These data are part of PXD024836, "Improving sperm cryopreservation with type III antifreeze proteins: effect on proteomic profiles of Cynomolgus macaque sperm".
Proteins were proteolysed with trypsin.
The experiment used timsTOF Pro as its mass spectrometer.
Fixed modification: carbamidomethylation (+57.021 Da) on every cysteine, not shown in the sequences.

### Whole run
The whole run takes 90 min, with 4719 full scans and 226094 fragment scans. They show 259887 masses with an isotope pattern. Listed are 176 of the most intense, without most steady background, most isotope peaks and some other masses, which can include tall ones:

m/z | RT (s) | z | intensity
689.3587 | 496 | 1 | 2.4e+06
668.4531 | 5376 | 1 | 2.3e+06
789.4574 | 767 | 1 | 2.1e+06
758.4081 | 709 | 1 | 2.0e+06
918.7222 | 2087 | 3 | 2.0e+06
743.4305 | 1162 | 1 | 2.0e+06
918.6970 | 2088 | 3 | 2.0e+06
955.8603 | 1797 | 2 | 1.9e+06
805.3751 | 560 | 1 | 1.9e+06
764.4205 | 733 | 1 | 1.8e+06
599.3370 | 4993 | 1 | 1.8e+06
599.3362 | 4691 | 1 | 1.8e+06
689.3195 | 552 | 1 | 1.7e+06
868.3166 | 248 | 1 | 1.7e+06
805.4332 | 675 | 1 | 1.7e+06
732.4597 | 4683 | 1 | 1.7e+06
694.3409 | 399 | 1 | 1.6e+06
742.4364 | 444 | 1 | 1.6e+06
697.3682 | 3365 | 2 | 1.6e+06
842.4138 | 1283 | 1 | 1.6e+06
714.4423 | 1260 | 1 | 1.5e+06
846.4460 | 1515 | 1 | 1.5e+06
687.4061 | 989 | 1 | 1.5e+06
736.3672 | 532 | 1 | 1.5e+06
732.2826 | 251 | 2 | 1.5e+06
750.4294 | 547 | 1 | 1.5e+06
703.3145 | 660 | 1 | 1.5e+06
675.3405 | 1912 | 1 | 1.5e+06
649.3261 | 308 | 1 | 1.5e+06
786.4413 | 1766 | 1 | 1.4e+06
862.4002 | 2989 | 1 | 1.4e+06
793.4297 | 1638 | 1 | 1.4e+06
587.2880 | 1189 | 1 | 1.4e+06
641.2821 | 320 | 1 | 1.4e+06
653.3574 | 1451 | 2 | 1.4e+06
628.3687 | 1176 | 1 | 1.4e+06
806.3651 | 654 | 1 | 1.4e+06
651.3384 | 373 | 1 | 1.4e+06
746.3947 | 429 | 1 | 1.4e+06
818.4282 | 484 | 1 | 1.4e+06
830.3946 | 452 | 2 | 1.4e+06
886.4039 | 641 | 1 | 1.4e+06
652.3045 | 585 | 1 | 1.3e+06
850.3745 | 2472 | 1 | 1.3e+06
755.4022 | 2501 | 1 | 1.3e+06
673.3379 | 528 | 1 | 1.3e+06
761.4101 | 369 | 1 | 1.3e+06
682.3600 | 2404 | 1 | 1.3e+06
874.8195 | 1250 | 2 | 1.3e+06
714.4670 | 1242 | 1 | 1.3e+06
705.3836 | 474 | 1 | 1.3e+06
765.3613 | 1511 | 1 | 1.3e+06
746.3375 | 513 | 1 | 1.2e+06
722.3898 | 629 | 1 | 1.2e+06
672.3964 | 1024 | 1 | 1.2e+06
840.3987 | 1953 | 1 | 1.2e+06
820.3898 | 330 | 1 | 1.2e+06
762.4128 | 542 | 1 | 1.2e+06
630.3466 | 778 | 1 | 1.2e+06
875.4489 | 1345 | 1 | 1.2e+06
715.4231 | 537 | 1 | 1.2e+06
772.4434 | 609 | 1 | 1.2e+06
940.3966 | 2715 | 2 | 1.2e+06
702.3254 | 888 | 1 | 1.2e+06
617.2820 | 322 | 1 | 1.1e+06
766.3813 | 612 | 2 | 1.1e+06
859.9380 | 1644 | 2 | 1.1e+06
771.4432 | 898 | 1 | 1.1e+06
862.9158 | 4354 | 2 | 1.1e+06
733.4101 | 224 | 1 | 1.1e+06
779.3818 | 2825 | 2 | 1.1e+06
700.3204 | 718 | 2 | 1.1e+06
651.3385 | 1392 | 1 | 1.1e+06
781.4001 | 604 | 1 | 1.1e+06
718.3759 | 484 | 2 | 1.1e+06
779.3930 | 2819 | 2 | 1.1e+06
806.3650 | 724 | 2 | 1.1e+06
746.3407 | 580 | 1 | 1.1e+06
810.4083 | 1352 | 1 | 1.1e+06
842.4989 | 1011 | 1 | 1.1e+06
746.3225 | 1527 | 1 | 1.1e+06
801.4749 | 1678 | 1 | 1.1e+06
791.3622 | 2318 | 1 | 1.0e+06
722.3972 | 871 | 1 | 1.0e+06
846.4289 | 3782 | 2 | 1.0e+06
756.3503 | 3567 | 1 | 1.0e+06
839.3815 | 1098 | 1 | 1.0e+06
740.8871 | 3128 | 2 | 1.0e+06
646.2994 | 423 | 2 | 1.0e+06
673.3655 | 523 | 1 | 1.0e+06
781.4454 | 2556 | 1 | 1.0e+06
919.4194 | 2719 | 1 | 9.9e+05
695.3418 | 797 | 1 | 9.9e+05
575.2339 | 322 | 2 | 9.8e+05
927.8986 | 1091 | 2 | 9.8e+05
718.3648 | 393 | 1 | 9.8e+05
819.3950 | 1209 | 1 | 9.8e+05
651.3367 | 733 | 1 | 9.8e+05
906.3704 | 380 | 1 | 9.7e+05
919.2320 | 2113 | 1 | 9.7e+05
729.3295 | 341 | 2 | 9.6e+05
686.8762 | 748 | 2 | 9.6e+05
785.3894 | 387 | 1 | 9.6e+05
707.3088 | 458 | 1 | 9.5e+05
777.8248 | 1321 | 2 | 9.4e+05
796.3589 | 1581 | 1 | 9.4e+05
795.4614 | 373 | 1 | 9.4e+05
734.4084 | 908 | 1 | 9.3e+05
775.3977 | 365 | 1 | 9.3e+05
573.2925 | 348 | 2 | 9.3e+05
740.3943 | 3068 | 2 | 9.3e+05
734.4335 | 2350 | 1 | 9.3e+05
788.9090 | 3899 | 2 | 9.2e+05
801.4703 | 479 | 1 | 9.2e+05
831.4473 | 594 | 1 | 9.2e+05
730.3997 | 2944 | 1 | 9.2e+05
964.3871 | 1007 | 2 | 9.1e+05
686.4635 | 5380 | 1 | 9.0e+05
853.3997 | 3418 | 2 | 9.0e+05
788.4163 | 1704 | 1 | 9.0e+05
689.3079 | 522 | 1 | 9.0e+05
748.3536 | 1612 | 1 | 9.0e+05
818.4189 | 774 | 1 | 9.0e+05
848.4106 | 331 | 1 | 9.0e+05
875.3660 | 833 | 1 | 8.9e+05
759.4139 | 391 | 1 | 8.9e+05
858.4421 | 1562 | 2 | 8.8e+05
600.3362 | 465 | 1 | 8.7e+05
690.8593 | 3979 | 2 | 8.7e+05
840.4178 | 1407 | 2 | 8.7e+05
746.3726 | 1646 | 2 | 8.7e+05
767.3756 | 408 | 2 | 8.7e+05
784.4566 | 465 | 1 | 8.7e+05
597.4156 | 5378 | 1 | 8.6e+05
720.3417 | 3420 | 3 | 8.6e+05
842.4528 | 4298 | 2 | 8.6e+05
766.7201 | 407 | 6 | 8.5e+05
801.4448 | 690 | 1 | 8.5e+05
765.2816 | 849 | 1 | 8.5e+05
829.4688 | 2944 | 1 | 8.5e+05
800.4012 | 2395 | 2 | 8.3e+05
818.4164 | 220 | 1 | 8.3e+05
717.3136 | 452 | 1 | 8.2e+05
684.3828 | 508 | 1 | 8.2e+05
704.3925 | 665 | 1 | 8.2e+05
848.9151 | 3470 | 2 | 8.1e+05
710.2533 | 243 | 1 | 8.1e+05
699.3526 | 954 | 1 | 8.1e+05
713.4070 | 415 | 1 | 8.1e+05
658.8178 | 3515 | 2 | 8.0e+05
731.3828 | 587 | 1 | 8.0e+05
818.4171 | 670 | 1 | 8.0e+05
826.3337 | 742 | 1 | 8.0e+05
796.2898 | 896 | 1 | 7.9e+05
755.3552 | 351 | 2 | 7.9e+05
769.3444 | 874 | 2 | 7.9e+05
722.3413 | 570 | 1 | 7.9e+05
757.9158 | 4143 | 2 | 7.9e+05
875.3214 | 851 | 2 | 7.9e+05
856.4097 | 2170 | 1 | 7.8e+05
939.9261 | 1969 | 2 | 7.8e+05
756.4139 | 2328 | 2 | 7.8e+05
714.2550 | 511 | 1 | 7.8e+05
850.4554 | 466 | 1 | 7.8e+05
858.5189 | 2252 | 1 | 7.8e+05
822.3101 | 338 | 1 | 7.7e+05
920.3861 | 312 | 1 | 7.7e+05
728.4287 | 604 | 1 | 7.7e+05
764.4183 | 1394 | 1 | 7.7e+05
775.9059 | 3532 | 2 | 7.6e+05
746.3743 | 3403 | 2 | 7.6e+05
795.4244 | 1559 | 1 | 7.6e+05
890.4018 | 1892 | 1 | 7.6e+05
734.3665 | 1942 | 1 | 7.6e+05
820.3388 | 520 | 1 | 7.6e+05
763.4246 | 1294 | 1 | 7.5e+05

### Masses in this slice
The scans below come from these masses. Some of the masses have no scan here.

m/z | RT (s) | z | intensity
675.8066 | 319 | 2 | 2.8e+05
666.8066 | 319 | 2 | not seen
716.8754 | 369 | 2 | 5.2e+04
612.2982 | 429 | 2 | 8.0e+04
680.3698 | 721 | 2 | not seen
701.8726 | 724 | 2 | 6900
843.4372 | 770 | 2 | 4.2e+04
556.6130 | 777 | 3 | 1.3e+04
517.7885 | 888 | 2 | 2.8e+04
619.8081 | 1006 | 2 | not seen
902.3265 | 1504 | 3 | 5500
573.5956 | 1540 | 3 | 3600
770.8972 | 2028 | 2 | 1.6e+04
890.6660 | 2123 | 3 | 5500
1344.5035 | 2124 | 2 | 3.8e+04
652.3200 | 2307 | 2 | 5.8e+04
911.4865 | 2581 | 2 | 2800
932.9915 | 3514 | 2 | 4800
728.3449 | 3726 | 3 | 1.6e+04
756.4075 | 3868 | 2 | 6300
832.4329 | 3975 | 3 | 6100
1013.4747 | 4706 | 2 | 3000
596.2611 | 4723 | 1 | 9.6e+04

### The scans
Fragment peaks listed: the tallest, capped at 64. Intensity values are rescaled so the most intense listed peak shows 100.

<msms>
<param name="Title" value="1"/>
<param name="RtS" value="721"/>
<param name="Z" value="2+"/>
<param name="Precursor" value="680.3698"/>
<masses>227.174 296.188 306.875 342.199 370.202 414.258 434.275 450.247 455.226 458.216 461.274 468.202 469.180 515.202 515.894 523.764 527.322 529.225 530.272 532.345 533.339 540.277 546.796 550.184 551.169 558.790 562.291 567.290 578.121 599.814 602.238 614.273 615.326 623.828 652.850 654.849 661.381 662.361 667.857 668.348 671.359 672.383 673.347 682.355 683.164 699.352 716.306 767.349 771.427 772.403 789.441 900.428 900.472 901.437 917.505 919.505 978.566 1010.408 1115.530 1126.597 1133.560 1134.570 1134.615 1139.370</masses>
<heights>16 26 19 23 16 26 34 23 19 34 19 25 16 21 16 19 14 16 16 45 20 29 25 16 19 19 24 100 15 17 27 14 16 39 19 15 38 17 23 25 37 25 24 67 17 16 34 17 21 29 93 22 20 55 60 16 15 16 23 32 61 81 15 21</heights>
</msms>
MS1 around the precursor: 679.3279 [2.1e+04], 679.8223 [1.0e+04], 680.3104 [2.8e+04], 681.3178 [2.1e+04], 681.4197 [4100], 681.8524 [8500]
Candidate: LLSEQQEVKASK - 0.99
Annotation: b2 227.174, y8-H2O++ 450.247, int(EQQE) 515.202, y9++ 523.764, y5 532.345, y10-NH3++ 558.790, y10++ 567.290, y11-NH3++ 615.326, y11++ 623.828, y6 661.381, p-H2O++ 671.359, b6 699.352, y7-H2O 771.427, y7-NH3 772.403, y7 789.441, y8-NH3 900.472, y8 917.505, b10 1126.597, y10 1133.560, y10 iso1 1134.570

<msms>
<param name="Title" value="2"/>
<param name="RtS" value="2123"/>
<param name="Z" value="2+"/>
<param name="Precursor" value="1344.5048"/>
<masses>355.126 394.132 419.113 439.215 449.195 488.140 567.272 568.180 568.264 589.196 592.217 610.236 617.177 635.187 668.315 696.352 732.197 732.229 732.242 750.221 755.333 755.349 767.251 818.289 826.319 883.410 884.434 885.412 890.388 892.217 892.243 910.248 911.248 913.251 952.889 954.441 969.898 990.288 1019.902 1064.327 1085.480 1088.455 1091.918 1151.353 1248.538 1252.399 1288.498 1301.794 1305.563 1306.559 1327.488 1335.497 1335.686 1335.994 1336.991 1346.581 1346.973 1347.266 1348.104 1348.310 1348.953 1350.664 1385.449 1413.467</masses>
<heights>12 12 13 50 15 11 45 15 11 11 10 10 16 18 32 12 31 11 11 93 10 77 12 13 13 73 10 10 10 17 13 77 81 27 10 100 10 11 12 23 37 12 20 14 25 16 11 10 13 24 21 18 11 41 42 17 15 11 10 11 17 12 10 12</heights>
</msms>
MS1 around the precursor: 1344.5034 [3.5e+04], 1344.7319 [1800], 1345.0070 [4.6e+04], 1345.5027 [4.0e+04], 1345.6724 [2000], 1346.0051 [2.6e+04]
Candidate: DTCEEDCPGSTMGYMAQSTQYEK - 0.99
Annotation: y3 439.215, b4-H2O 488.140, y4 567.272, b5-H2O 617.177, b5 635.187, y5 668.315, b6-H2O 732.197, b6 750.221, y6 755.349, y7 883.410, b7-H2O 892.243, b7 910.248, b7 iso1 911.248, y8 954.441, y17++ 969.898, b9 1064.327, y9 1085.480, y19++ 1091.918, b10 1151.353, y10 1248.538, b11 1252.399, y11 1305.563, p-H2O++ 1335.497, p-NH3++ 1335.994

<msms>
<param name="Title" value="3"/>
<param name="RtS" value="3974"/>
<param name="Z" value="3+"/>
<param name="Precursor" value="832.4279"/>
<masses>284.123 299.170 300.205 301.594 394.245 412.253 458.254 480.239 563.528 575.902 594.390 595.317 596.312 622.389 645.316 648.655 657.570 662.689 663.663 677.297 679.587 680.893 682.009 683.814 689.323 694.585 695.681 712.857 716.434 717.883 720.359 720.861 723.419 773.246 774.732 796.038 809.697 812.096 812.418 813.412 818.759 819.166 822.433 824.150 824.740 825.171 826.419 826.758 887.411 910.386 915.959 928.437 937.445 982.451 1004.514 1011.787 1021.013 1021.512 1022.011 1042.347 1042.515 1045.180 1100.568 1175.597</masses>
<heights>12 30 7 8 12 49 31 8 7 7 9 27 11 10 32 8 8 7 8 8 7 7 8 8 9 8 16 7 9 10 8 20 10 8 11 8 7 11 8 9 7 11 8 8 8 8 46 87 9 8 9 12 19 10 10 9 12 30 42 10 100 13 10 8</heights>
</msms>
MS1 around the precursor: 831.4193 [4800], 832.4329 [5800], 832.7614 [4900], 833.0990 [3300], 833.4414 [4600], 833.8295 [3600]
Candidate: QGLLPLTFADPADYNK(carb)IHPVDK - 0.40
Annotation: int(ADP) 284.123, b3 299.170, b4-H2O 394.245, b4 412.253, y4 458.254, a6 594.390, y5 595.317, b6 622.389, int(PLTFAD) 645.316, y12++ 720.359, y14++ 813.412, p-H2O+++ 826.419, p-NH3+++ 826.758, y16-H2O++ 928.437, y16++ 937.445, y18++ 1042.515, y21-NH3++ 1175.597

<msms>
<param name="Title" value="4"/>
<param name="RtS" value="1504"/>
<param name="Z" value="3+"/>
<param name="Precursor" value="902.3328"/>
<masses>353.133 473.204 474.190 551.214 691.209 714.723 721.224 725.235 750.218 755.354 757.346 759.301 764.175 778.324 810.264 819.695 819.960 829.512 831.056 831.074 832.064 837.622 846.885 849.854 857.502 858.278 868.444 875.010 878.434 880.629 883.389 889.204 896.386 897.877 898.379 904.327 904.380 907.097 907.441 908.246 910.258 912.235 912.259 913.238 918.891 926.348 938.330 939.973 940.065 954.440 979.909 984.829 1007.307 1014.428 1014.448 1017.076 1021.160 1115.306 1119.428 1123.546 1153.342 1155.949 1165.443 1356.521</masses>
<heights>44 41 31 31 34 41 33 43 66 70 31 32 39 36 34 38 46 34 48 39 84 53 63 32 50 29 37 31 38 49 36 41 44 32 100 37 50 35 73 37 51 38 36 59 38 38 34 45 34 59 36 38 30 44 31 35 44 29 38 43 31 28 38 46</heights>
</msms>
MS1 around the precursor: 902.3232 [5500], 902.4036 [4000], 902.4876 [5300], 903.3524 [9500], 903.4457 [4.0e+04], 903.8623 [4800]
Candidate: DTCEEDCPGSTM(ox)GYMAQSTQYEK at M+1 - 0.40 or DTCEEDCPGSTMGYM(ox)AQSTQYEK at M+1 - 0.15
Same sequence; the site is what is uncertain.
Annotation, taking the likeliest candidate: b6 750.218, y6 755.354, y16++ 897.877, y16++ iso1 898.379, b7 910.258, y8 954.440, b8 1007.307, y20-NH3++ 1155.949

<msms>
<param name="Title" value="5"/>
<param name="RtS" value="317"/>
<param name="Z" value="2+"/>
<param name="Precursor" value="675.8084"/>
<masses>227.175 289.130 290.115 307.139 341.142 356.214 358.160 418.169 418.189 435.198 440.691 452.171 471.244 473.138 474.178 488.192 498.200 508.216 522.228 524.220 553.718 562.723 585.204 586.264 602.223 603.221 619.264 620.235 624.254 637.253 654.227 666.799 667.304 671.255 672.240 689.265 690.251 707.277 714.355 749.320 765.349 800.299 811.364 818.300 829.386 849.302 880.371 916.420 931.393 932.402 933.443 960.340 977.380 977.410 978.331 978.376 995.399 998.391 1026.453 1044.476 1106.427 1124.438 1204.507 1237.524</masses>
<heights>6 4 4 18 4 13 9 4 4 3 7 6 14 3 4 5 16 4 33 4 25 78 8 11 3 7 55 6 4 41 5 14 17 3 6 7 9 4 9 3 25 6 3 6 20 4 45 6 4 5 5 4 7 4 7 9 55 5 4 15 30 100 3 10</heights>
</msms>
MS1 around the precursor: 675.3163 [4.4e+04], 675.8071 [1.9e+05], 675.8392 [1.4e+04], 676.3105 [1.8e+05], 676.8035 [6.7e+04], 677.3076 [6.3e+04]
Candidate: LIEDDKN(deam)SQCK - 0.99
Annotation: b2 227.175, y2-H2O 289.130, y2-NH3 290.115, y2 307.139, b3 356.214, y3-NH3 418.169, y3 435.198, y7++ 440.691, b4 471.244, int(DDKN(deam)) 474.178, int(EDDK) 488.192, y8++ 498.200, y4 522.228, y9-H2O++ 553.718, y9++ 562.723, b5 586.264, y10++ 619.264, y5-NH3 620.235, y5 637.253, p-H2O++ 666.799, p-H2O++ iso1 667.304, b6 714.355, y6 765.349, b7-H2O 811.364, b7 829.386, y7 880.371, b8 916.420, y8-H2O 977.380, y8-NH3 978.376, y8 995.399, b9-H2O 1026.453, b9 1044.476, y9-H2O 1106.427, y9 1124.438, b10 1204.507, y10 1237.524

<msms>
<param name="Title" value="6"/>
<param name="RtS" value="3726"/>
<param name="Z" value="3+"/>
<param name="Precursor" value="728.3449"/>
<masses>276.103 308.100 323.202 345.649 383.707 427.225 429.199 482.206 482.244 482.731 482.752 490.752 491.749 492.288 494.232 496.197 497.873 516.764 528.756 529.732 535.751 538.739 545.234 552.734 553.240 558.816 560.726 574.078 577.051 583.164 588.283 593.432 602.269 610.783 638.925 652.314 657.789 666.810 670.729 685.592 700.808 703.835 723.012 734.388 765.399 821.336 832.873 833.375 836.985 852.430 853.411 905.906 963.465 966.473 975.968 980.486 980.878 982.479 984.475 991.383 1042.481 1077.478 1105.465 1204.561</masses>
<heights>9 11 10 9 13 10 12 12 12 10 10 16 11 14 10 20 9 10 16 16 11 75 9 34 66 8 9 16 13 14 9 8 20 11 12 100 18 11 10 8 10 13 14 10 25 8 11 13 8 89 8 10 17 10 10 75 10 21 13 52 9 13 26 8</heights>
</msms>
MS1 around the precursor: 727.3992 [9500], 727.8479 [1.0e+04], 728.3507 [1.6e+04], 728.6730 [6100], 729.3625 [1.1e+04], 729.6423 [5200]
Candidate: TDTAM(ox)HFGNLVQSICFLGR - 0.90
Annotation: int(CF) 308.100, y8++ 490.752, y4 492.288, b9++ 496.197, b10++ 552.734, b11++ 602.269, y5 652.314, b12-NH3++ 657.789, b13-H2O++ 700.808, y6 765.399, y7 852.430, y8-NH3 963.465, y8 980.486, b9 991.383

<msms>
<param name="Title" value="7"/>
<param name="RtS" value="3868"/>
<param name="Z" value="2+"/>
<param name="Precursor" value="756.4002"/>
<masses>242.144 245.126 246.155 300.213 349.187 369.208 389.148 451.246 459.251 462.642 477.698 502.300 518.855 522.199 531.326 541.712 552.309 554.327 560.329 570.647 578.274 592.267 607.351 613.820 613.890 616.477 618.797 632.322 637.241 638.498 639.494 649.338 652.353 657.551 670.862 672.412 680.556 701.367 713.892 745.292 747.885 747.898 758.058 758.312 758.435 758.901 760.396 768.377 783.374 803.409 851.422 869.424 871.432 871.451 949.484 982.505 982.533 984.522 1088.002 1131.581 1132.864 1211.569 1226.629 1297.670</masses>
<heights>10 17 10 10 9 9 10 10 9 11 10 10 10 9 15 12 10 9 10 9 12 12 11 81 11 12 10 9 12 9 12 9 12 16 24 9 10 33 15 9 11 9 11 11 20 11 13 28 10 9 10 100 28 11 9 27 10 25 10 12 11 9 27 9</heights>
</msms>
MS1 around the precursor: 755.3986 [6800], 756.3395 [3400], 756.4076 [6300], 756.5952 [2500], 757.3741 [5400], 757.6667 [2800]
Candidate: ATIPFLTTDLTYR - 0.90
Annotation: y4 552.309, y10++ 613.820, y5-H2O 649.338, p-NH3++ 747.898, y6 768.377, y7-H2O 851.422, y7 869.424, y8 982.505, y10 1226.629

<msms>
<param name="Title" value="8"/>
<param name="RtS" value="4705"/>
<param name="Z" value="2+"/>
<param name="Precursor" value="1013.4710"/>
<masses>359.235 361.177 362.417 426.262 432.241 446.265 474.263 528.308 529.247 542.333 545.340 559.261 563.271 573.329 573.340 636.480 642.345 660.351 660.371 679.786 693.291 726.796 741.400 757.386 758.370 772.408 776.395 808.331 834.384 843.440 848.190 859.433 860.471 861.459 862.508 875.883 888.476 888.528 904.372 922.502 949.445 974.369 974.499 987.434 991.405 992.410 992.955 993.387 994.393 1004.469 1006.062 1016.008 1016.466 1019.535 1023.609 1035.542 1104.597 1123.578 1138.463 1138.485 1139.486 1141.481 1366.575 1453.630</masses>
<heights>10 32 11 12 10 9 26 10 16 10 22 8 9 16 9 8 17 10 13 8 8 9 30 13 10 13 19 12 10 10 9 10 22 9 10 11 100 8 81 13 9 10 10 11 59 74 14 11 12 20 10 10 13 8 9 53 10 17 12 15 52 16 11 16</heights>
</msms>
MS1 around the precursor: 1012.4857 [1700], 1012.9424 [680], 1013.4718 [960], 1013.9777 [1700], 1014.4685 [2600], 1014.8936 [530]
Candidate: VFNIVSDLFSPDECLDR - 0.90
Annotation: b4 474.263, a5 545.340, y4 563.271, b5 573.340, b6-H2O 642.345, b6 660.371, b7-H2O 757.386, b7-NH3 758.370, b8 888.476, y7 904.372, y8-NH3 974.369, y8 991.405, p-H2O++ 1004.469, b9 1035.542, y9 1138.485, y11 1366.575, y12 1453.630

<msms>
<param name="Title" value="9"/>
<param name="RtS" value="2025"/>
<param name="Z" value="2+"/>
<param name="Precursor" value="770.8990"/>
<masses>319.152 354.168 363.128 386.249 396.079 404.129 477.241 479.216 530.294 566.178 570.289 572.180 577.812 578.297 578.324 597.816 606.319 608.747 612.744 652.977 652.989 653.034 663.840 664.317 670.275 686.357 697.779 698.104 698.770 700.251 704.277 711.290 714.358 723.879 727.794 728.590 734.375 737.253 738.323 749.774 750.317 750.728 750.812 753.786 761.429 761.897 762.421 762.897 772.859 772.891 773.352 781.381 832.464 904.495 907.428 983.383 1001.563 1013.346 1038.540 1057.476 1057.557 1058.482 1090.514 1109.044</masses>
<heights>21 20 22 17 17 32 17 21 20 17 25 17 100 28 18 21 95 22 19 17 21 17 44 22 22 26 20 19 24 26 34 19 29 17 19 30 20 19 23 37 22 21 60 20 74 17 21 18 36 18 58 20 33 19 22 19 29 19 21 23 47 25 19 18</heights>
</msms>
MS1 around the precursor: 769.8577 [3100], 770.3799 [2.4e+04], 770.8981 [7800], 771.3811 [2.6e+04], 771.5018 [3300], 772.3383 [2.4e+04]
Candidate: ITDGPGPAAYNPVLR - 0.99
Annotation: y11++ 577.812, y12-NH3++ 597.816, y12++ 606.319, y13++ 663.840, y14++ 714.358, y6 761.429, p-H2O++ 761.897, y7 832.464, b11 1057.476, y10 1057.557, b11 iso1 1058.482

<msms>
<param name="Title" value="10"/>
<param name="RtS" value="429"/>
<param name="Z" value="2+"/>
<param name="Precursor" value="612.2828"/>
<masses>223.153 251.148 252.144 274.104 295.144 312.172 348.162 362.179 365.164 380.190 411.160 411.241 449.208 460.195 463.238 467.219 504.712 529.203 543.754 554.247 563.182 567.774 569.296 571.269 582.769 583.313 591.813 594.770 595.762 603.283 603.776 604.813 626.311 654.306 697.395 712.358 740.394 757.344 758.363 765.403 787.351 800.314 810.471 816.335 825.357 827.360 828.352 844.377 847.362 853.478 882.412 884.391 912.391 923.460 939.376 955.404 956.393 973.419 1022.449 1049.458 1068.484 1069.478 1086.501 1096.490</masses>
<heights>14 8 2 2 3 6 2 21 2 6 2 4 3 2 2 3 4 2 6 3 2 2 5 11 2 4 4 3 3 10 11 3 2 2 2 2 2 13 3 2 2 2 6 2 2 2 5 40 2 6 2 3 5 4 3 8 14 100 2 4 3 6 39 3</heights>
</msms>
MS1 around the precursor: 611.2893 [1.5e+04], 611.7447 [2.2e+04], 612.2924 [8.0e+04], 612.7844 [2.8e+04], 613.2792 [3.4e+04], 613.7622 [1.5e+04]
Candidate: HLESWCVHR - 0.99
Annotation: a2 223.153, b2 251.148, y2-NH3 295.144, y2 312.172, b3-H2O 362.179, b3 380.190, y3 411.241, b4-H2O 449.208, b4 467.219, y8++ 543.754, y4-NH3 554.247, int(ESWC) 563.182, y4 571.269, p-H2O++ 603.283, y5 757.344, y6 844.377, a7 884.391, b7 912.391, y7-H2O 955.404, y7-NH3 956.393, y7 973.419, b8 1049.458, y8-H2O 1068.484, y8-NH3 1069.478, y8 1086.501

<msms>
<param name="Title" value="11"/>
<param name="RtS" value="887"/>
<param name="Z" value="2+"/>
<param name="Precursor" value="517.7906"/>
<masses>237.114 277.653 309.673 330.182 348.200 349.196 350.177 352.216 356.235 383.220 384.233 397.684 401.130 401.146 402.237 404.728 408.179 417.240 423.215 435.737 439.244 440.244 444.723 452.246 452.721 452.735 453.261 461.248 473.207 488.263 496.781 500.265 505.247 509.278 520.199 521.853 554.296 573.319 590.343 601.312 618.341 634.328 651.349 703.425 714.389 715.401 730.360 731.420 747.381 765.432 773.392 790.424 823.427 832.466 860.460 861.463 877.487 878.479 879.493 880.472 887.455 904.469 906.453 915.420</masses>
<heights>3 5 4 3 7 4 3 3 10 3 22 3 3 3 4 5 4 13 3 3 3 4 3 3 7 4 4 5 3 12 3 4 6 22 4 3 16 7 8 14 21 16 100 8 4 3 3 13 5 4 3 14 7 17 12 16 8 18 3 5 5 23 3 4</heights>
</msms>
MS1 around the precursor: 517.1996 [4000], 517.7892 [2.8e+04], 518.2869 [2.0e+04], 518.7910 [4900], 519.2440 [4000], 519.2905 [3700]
Candidate: INRPHLER - 0.99
Annotation: y4++ 277.653, b5++ 309.673, int(PHL) 348.200, a3 356.235, b3 384.233, y3 417.240, y7-H2O++ 452.246, y7-NH3++ 452.735, y7++ 461.248, p-NH3++ 509.278, y4 554.296, a5 590.343, b5-NH3 601.312, b5 618.341, y5-NH3 634.328, y5 651.349, a6 703.425, b6-NH3 714.389, b6 731.420, y6-NH3 790.424, a7 832.466, b7 860.460, y7-NH3 904.469

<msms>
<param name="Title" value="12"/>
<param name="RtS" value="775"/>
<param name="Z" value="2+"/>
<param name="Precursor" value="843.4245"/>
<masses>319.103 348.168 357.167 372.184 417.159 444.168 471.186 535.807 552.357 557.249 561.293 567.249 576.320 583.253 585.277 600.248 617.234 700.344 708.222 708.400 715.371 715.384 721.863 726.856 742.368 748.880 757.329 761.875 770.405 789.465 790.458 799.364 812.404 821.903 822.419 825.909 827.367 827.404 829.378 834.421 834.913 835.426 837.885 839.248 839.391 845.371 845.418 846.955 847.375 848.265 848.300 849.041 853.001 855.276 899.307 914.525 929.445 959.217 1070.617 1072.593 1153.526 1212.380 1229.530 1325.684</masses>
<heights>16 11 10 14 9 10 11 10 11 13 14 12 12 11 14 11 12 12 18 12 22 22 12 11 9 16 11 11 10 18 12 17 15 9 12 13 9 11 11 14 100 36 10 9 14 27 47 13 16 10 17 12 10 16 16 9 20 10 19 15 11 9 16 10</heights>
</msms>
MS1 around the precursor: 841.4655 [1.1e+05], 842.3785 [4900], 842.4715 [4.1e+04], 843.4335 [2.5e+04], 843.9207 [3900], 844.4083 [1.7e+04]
Candidate: QEVMEGVRPVAQAGSK - 0.60
Annotation: b4-NH3 471.186, y6 561.293, b14++ 726.856, b15-NH3++ 761.875, y15-H2O++ 770.405, p-H2O++ 834.421, p-NH3++ 834.913, b8 929.445

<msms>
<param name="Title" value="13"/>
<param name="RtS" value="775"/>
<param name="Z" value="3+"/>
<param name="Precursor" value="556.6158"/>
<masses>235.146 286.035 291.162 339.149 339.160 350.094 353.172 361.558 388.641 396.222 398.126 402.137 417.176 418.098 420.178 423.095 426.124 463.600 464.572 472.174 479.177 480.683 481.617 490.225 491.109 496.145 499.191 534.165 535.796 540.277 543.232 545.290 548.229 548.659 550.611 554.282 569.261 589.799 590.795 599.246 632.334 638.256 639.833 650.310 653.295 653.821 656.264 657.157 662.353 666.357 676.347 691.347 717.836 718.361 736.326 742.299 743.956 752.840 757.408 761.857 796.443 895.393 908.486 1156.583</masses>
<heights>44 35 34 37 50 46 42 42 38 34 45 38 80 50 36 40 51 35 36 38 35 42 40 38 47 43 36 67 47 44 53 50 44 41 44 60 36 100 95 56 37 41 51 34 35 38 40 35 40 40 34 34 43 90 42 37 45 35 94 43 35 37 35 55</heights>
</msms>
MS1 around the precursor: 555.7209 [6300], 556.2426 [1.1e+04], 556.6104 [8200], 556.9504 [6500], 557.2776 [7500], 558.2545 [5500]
Candidate: QE(-h2o)VMEGVRPVAQAGSK - 0.50 or QEVME(-h2o)GVRPVAQAGSK - 0.30
Same sequence; the site is what is uncertain.
Annotation, taking the likeliest candidate: y3 291.162, b3 339.160, int(PVAQ) 396.222, int(VMEG) 417.176, b10-H2O++ 545.290, p-H2O+++ 550.611, b10++ 554.282, b11++ 589.799, b5 599.246, b6-H2O 638.256, b12++ 653.821, b6 656.264, b15-NH3++ 752.840, y8 757.408

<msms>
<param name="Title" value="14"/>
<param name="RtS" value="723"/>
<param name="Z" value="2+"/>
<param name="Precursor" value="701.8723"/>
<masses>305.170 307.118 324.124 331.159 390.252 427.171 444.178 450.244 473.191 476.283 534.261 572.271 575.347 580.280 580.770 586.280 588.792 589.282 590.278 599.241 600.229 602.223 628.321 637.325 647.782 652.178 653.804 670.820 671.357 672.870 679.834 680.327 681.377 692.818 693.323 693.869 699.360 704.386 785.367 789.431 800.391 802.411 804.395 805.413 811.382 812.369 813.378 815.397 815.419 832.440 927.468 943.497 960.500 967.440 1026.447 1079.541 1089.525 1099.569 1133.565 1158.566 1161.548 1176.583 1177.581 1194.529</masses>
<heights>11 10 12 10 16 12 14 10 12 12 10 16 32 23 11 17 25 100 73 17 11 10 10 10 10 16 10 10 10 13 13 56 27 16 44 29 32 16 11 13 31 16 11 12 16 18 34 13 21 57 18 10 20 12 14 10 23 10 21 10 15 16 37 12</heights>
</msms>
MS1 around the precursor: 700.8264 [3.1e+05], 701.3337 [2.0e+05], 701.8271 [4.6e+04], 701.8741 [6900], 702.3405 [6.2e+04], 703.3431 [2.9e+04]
Candidate: LLSEQQEVK(carb)ASK - 0.50 or LLSEQQEVKASK(carb) - 0.40
Same sequence; the site is what is uncertain.
Annotation, taking the likeliest candidate: int(SEQQ) 473.191, y4 476.283, y5 575.347, y10-NH3++ 580.280, y10++ 588.792, b6 699.360, y6 704.386, b7-NH3 811.382, y7-NH3 815.419, y7 832.440, b8 927.468, y8 960.500, y9 1089.525, y10-H2O 1158.566, y10 1176.583

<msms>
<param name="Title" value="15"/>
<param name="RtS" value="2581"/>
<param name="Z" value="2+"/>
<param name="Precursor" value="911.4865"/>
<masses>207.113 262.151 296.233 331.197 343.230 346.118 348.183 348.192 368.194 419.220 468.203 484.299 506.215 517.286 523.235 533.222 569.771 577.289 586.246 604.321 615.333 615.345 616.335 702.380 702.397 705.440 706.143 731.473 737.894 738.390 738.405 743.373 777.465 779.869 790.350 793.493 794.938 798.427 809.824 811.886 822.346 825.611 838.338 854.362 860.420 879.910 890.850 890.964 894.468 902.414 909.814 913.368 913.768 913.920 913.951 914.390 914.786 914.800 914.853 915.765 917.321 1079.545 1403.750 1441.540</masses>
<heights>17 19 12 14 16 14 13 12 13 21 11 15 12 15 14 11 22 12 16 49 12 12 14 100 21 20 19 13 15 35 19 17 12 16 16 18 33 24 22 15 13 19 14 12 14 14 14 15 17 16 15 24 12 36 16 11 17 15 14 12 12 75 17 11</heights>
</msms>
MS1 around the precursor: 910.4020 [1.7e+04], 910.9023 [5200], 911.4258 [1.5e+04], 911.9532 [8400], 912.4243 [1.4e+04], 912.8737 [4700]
Candidate: SFLAPVKPVNFVSSSSR - 0.90
Annotation: a2 207.113, y2 262.151, b3 348.192, b4 419.220, y5-NH3 506.215, y5 523.235, y11++ 604.321, b6 615.345, y13++ 702.380, y14++ 737.894, y10 1079.545, y13 1403.750

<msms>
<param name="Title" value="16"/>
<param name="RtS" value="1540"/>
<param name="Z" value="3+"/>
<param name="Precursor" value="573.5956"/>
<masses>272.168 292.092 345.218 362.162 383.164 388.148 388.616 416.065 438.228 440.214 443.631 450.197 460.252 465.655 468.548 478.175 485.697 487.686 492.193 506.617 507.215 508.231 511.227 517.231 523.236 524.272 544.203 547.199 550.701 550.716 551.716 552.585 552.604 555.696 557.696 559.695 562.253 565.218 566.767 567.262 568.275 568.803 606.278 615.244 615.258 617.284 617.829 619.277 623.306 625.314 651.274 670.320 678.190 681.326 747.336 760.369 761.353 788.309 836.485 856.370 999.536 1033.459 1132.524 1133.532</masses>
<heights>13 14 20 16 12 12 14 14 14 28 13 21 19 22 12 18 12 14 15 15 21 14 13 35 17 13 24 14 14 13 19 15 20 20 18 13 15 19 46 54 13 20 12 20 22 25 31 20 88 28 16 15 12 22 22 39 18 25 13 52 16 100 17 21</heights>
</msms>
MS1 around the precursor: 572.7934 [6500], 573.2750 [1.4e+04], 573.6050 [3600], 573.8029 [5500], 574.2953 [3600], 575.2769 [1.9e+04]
Candidate: M(ox)DPNIVGSEHYDVAR - 0.85
Annotation: y3 345.218, y4 460.252, y9-H2O++ 508.231, y9++ 517.231, y10++ 566.767, y5-NH3 606.278, y5 623.306, y6 760.369, y9 1033.459, y10 1132.524, y10 iso1 1133.532

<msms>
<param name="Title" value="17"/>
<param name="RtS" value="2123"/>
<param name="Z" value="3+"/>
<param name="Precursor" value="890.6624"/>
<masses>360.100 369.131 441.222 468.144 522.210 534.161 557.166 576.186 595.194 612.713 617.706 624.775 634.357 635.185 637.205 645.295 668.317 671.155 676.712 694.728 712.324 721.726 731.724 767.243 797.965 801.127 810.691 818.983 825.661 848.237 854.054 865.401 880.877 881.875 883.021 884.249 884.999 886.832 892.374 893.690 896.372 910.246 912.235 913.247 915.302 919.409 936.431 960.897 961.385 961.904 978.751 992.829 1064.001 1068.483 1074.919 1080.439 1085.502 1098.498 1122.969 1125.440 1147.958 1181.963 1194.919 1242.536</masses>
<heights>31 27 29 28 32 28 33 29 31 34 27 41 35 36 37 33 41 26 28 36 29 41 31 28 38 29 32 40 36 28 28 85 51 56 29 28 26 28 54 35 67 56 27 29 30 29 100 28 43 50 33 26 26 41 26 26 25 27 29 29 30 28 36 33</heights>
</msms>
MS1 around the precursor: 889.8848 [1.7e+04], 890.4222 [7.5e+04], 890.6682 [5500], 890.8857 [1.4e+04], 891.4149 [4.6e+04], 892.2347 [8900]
Candidate: DTCEEDCPGSTMGYMAQS(-h2o)TQYEK - 0.35
Annotation: b5 635.185, y5 668.317, y7 865.401, y16++ 880.877, p-NH3+++ 884.999, b7 910.246, y8-NH3 919.409, y8 936.431, y17++ 960.897

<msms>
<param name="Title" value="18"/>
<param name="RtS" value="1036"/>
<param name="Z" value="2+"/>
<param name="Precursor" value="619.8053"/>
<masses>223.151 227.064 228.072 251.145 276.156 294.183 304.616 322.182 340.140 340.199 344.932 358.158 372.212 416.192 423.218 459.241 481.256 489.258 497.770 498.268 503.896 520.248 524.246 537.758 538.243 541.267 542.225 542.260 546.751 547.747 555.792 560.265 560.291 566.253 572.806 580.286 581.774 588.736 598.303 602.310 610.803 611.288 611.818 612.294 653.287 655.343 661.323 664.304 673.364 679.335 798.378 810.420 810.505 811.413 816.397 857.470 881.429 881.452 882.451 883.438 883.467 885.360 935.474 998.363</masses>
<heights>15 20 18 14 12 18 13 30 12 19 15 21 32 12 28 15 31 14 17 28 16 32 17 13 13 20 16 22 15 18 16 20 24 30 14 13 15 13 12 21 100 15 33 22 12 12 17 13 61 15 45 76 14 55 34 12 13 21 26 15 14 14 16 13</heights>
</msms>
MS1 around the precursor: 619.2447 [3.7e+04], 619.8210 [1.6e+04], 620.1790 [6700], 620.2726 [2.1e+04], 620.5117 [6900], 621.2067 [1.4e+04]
Candidate: EDLAHLHFEK - 0.99
Annotation: b2-H2O 227.064, y2 276.156, b3 358.158, y3 423.218, int(AHLH) 459.241, y8-NH3++ 489.258, y8++ 497.770, b9-H2O++ 537.758, y4-H2O 542.260, b9++ 546.751, y4 560.291, b5 566.253, p-H2O++ 610.803, p-NH3++ 611.288, y5-H2O 655.343, b6-H2O 661.323, y5 673.364, b6 679.335, b7-H2O 798.378, y6 810.420, b7 816.397, y7 881.452

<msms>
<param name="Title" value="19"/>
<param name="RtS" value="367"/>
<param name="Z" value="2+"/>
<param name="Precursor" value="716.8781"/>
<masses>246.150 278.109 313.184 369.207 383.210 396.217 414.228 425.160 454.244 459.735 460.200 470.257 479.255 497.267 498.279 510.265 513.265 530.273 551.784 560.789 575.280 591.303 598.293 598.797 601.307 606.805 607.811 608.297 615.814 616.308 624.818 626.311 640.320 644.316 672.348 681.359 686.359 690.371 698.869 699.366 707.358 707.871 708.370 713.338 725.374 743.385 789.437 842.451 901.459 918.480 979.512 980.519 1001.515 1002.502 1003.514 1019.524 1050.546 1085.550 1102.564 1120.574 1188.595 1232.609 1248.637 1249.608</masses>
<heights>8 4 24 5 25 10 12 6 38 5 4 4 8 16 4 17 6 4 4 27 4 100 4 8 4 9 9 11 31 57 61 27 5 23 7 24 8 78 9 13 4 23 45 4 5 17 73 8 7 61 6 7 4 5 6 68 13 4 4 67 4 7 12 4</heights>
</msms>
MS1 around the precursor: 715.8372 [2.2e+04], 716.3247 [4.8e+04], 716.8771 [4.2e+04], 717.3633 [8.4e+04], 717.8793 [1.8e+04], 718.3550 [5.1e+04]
Candidate: ALQTTEVVHAHAR - 0.99
Annotation: y2 246.150, b3 313.184, y3 383.210, b4-H2O 396.217, b4 414.228, y4 454.244, int(QTTE) 460.200, b5-H2O 497.267, y9++ 510.265, y10-H2O++ 551.784, y10++ 560.789, y5 591.303, y11-H2O++ 615.814, y11-NH3++ 616.308, y11++ 624.818, b6-H2O 626.311, b6 644.316, y12-H2O++ 672.348, y12++ 681.359, y6 690.371, p-H2O++ 707.871, p-NH3++ 708.370, b7-H2O 725.374, b7 743.385, y7 789.437, b8 842.451, y8-NH3 901.459, y8 918.480, b9 979.512, b9 iso1 980.519, y9-H2O 1001.515, y9-NH3 1002.502, y9 1019.524, b10 1050.546, y10-H2O 1102.564, y10 1120.574, y11 1248.637

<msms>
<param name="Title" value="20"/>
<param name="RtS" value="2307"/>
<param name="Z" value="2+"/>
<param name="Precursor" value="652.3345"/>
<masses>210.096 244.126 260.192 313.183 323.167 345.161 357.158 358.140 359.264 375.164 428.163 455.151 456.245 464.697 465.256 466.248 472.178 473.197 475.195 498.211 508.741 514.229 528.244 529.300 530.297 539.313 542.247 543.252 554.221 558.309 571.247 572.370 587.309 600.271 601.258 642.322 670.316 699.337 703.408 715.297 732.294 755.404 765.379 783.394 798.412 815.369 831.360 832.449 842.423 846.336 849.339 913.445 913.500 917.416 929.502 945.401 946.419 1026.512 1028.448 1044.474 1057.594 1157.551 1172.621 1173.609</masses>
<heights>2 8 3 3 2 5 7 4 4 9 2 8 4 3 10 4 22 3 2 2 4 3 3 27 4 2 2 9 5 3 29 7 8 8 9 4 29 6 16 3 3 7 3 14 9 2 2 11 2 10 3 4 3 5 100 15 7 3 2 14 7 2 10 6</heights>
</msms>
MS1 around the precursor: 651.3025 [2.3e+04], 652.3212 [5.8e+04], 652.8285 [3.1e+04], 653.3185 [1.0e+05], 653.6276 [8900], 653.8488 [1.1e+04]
Candidate: MDKPEMNVVLK - 0.99
Annotation: int(DK) 244.126, y2 260.192, int(NVV) 313.183, b3-H2O 357.158, b3-NH3 358.140, y3 359.264, b3 375.164, y8-H2O++ 456.245, b8-NH3++ 464.697, y8++ 465.256, int(PEMN) 472.178, b9-NH3++ 514.229, y9++ 529.300, int(PEMNV) 571.247, y5 572.370, b5 601.258, int(PEMNVV) 670.316, y6 703.408, b6 732.294, y7 832.449, b7 846.336, a8 917.416, y8 929.502, b8 945.401, b9 1044.474, y9 1057.594, b10 1157.551, y10 1172.621

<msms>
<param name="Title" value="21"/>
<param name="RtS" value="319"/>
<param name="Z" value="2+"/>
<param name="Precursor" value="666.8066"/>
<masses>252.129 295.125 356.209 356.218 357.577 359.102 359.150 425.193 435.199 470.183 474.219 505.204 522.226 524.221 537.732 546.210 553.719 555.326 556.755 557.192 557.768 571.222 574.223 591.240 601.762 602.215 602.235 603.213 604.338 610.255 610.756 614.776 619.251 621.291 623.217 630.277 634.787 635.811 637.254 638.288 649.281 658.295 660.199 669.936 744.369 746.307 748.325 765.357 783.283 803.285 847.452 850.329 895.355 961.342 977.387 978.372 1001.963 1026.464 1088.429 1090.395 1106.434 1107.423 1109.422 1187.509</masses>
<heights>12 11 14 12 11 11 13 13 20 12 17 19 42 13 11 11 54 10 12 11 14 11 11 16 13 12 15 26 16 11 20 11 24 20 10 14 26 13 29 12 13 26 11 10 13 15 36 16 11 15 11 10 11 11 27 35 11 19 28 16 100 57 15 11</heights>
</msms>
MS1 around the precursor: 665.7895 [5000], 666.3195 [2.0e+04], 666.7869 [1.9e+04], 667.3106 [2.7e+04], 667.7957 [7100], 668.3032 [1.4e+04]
Against scan 5, this peptide measures about 18.00 Da lighter. Shared peaks include that scan's b3, y3 and y4. Moved by the same mass, divided by the ion's charge: scan 5's b9 to 1026.464, y5 to 619.251, y8 to 977.387, y9 to 1106.434, y9++ to 553.719.
Candidate: LIEDDKN(-nh3)SQCK - 0.60 or LIEDDKNSQ(-nh3)CK - 0.15
Same sequence; the site is what is uncertain.
Annotation, taking the likeliest candidate: b3 356.218, int(DDK) 359.150, y3 435.199, y4-NH3 505.204, y4 522.226, y9++ 553.719, y5-NH3 602.215, y10++ 610.255, y5 619.251, p-NH3++ 658.295, y8 977.387, b9 1026.464, y9-H2O 1088.429, y9 1106.434

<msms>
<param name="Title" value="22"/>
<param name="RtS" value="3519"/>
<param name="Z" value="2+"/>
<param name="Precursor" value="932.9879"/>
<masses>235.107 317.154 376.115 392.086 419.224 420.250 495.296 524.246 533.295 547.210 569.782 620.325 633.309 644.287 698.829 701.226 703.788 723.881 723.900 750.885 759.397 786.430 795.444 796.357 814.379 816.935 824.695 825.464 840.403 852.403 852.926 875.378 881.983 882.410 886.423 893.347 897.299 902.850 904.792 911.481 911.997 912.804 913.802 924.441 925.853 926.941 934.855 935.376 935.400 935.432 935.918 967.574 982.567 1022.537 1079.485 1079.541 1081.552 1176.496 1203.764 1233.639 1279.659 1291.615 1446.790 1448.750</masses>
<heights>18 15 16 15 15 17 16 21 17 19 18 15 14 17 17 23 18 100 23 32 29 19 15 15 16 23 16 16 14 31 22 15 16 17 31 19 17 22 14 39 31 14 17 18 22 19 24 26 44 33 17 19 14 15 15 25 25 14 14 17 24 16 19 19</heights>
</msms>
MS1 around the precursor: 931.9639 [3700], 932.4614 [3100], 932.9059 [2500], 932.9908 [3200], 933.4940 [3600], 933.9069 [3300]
Candidate: unknown

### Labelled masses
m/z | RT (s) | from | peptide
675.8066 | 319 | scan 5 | LIEDDKN(deam)SQCK
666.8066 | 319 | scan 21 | LIEDDKN(-nh3)SQCK (uncertain)
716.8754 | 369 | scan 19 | ALQTTEVVHAHAR
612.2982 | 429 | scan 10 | HLESWCVHR
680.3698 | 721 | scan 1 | LLSEQQEVKASK
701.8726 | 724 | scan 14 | LLSEQQEVK(carb)ASK (site uncertain)
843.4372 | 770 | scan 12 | QEVMEGVRPVAQAGSK (uncertain)
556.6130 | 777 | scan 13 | QE(-h2o)VMEGVRPVAQAGSK (only a guess)
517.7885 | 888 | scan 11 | INRPHLER
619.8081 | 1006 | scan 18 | EDLAHLHFEK
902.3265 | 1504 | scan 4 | DTCEEDCPGSTM(ox)GYMAQSTQYEK at M+1 (only a guess)
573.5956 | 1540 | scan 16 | M(ox)DPNIVGSEHYDVAR
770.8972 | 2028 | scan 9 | ITDGPGPAAYNPVLR
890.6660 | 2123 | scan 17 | DTCEEDCPGSTMGYMAQS(-h2o)TQYEK (only a guess)
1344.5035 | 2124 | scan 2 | DTCEEDCPGSTMGYMAQSTQYEK
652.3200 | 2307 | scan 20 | MDKPEMNVVLK
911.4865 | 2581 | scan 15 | SFLAPVKPVNFVSSSSR
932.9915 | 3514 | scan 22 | unknown
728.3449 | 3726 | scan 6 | TDTAM(ox)HFGNLVQSICFLGR
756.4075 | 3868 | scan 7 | ATIPFLTTDLTYR
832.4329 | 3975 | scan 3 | QGLLPLTFADPADYNK(carb)IHPVDK (only a guess)
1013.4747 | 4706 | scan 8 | VFNIVSDLFSPDECLDR
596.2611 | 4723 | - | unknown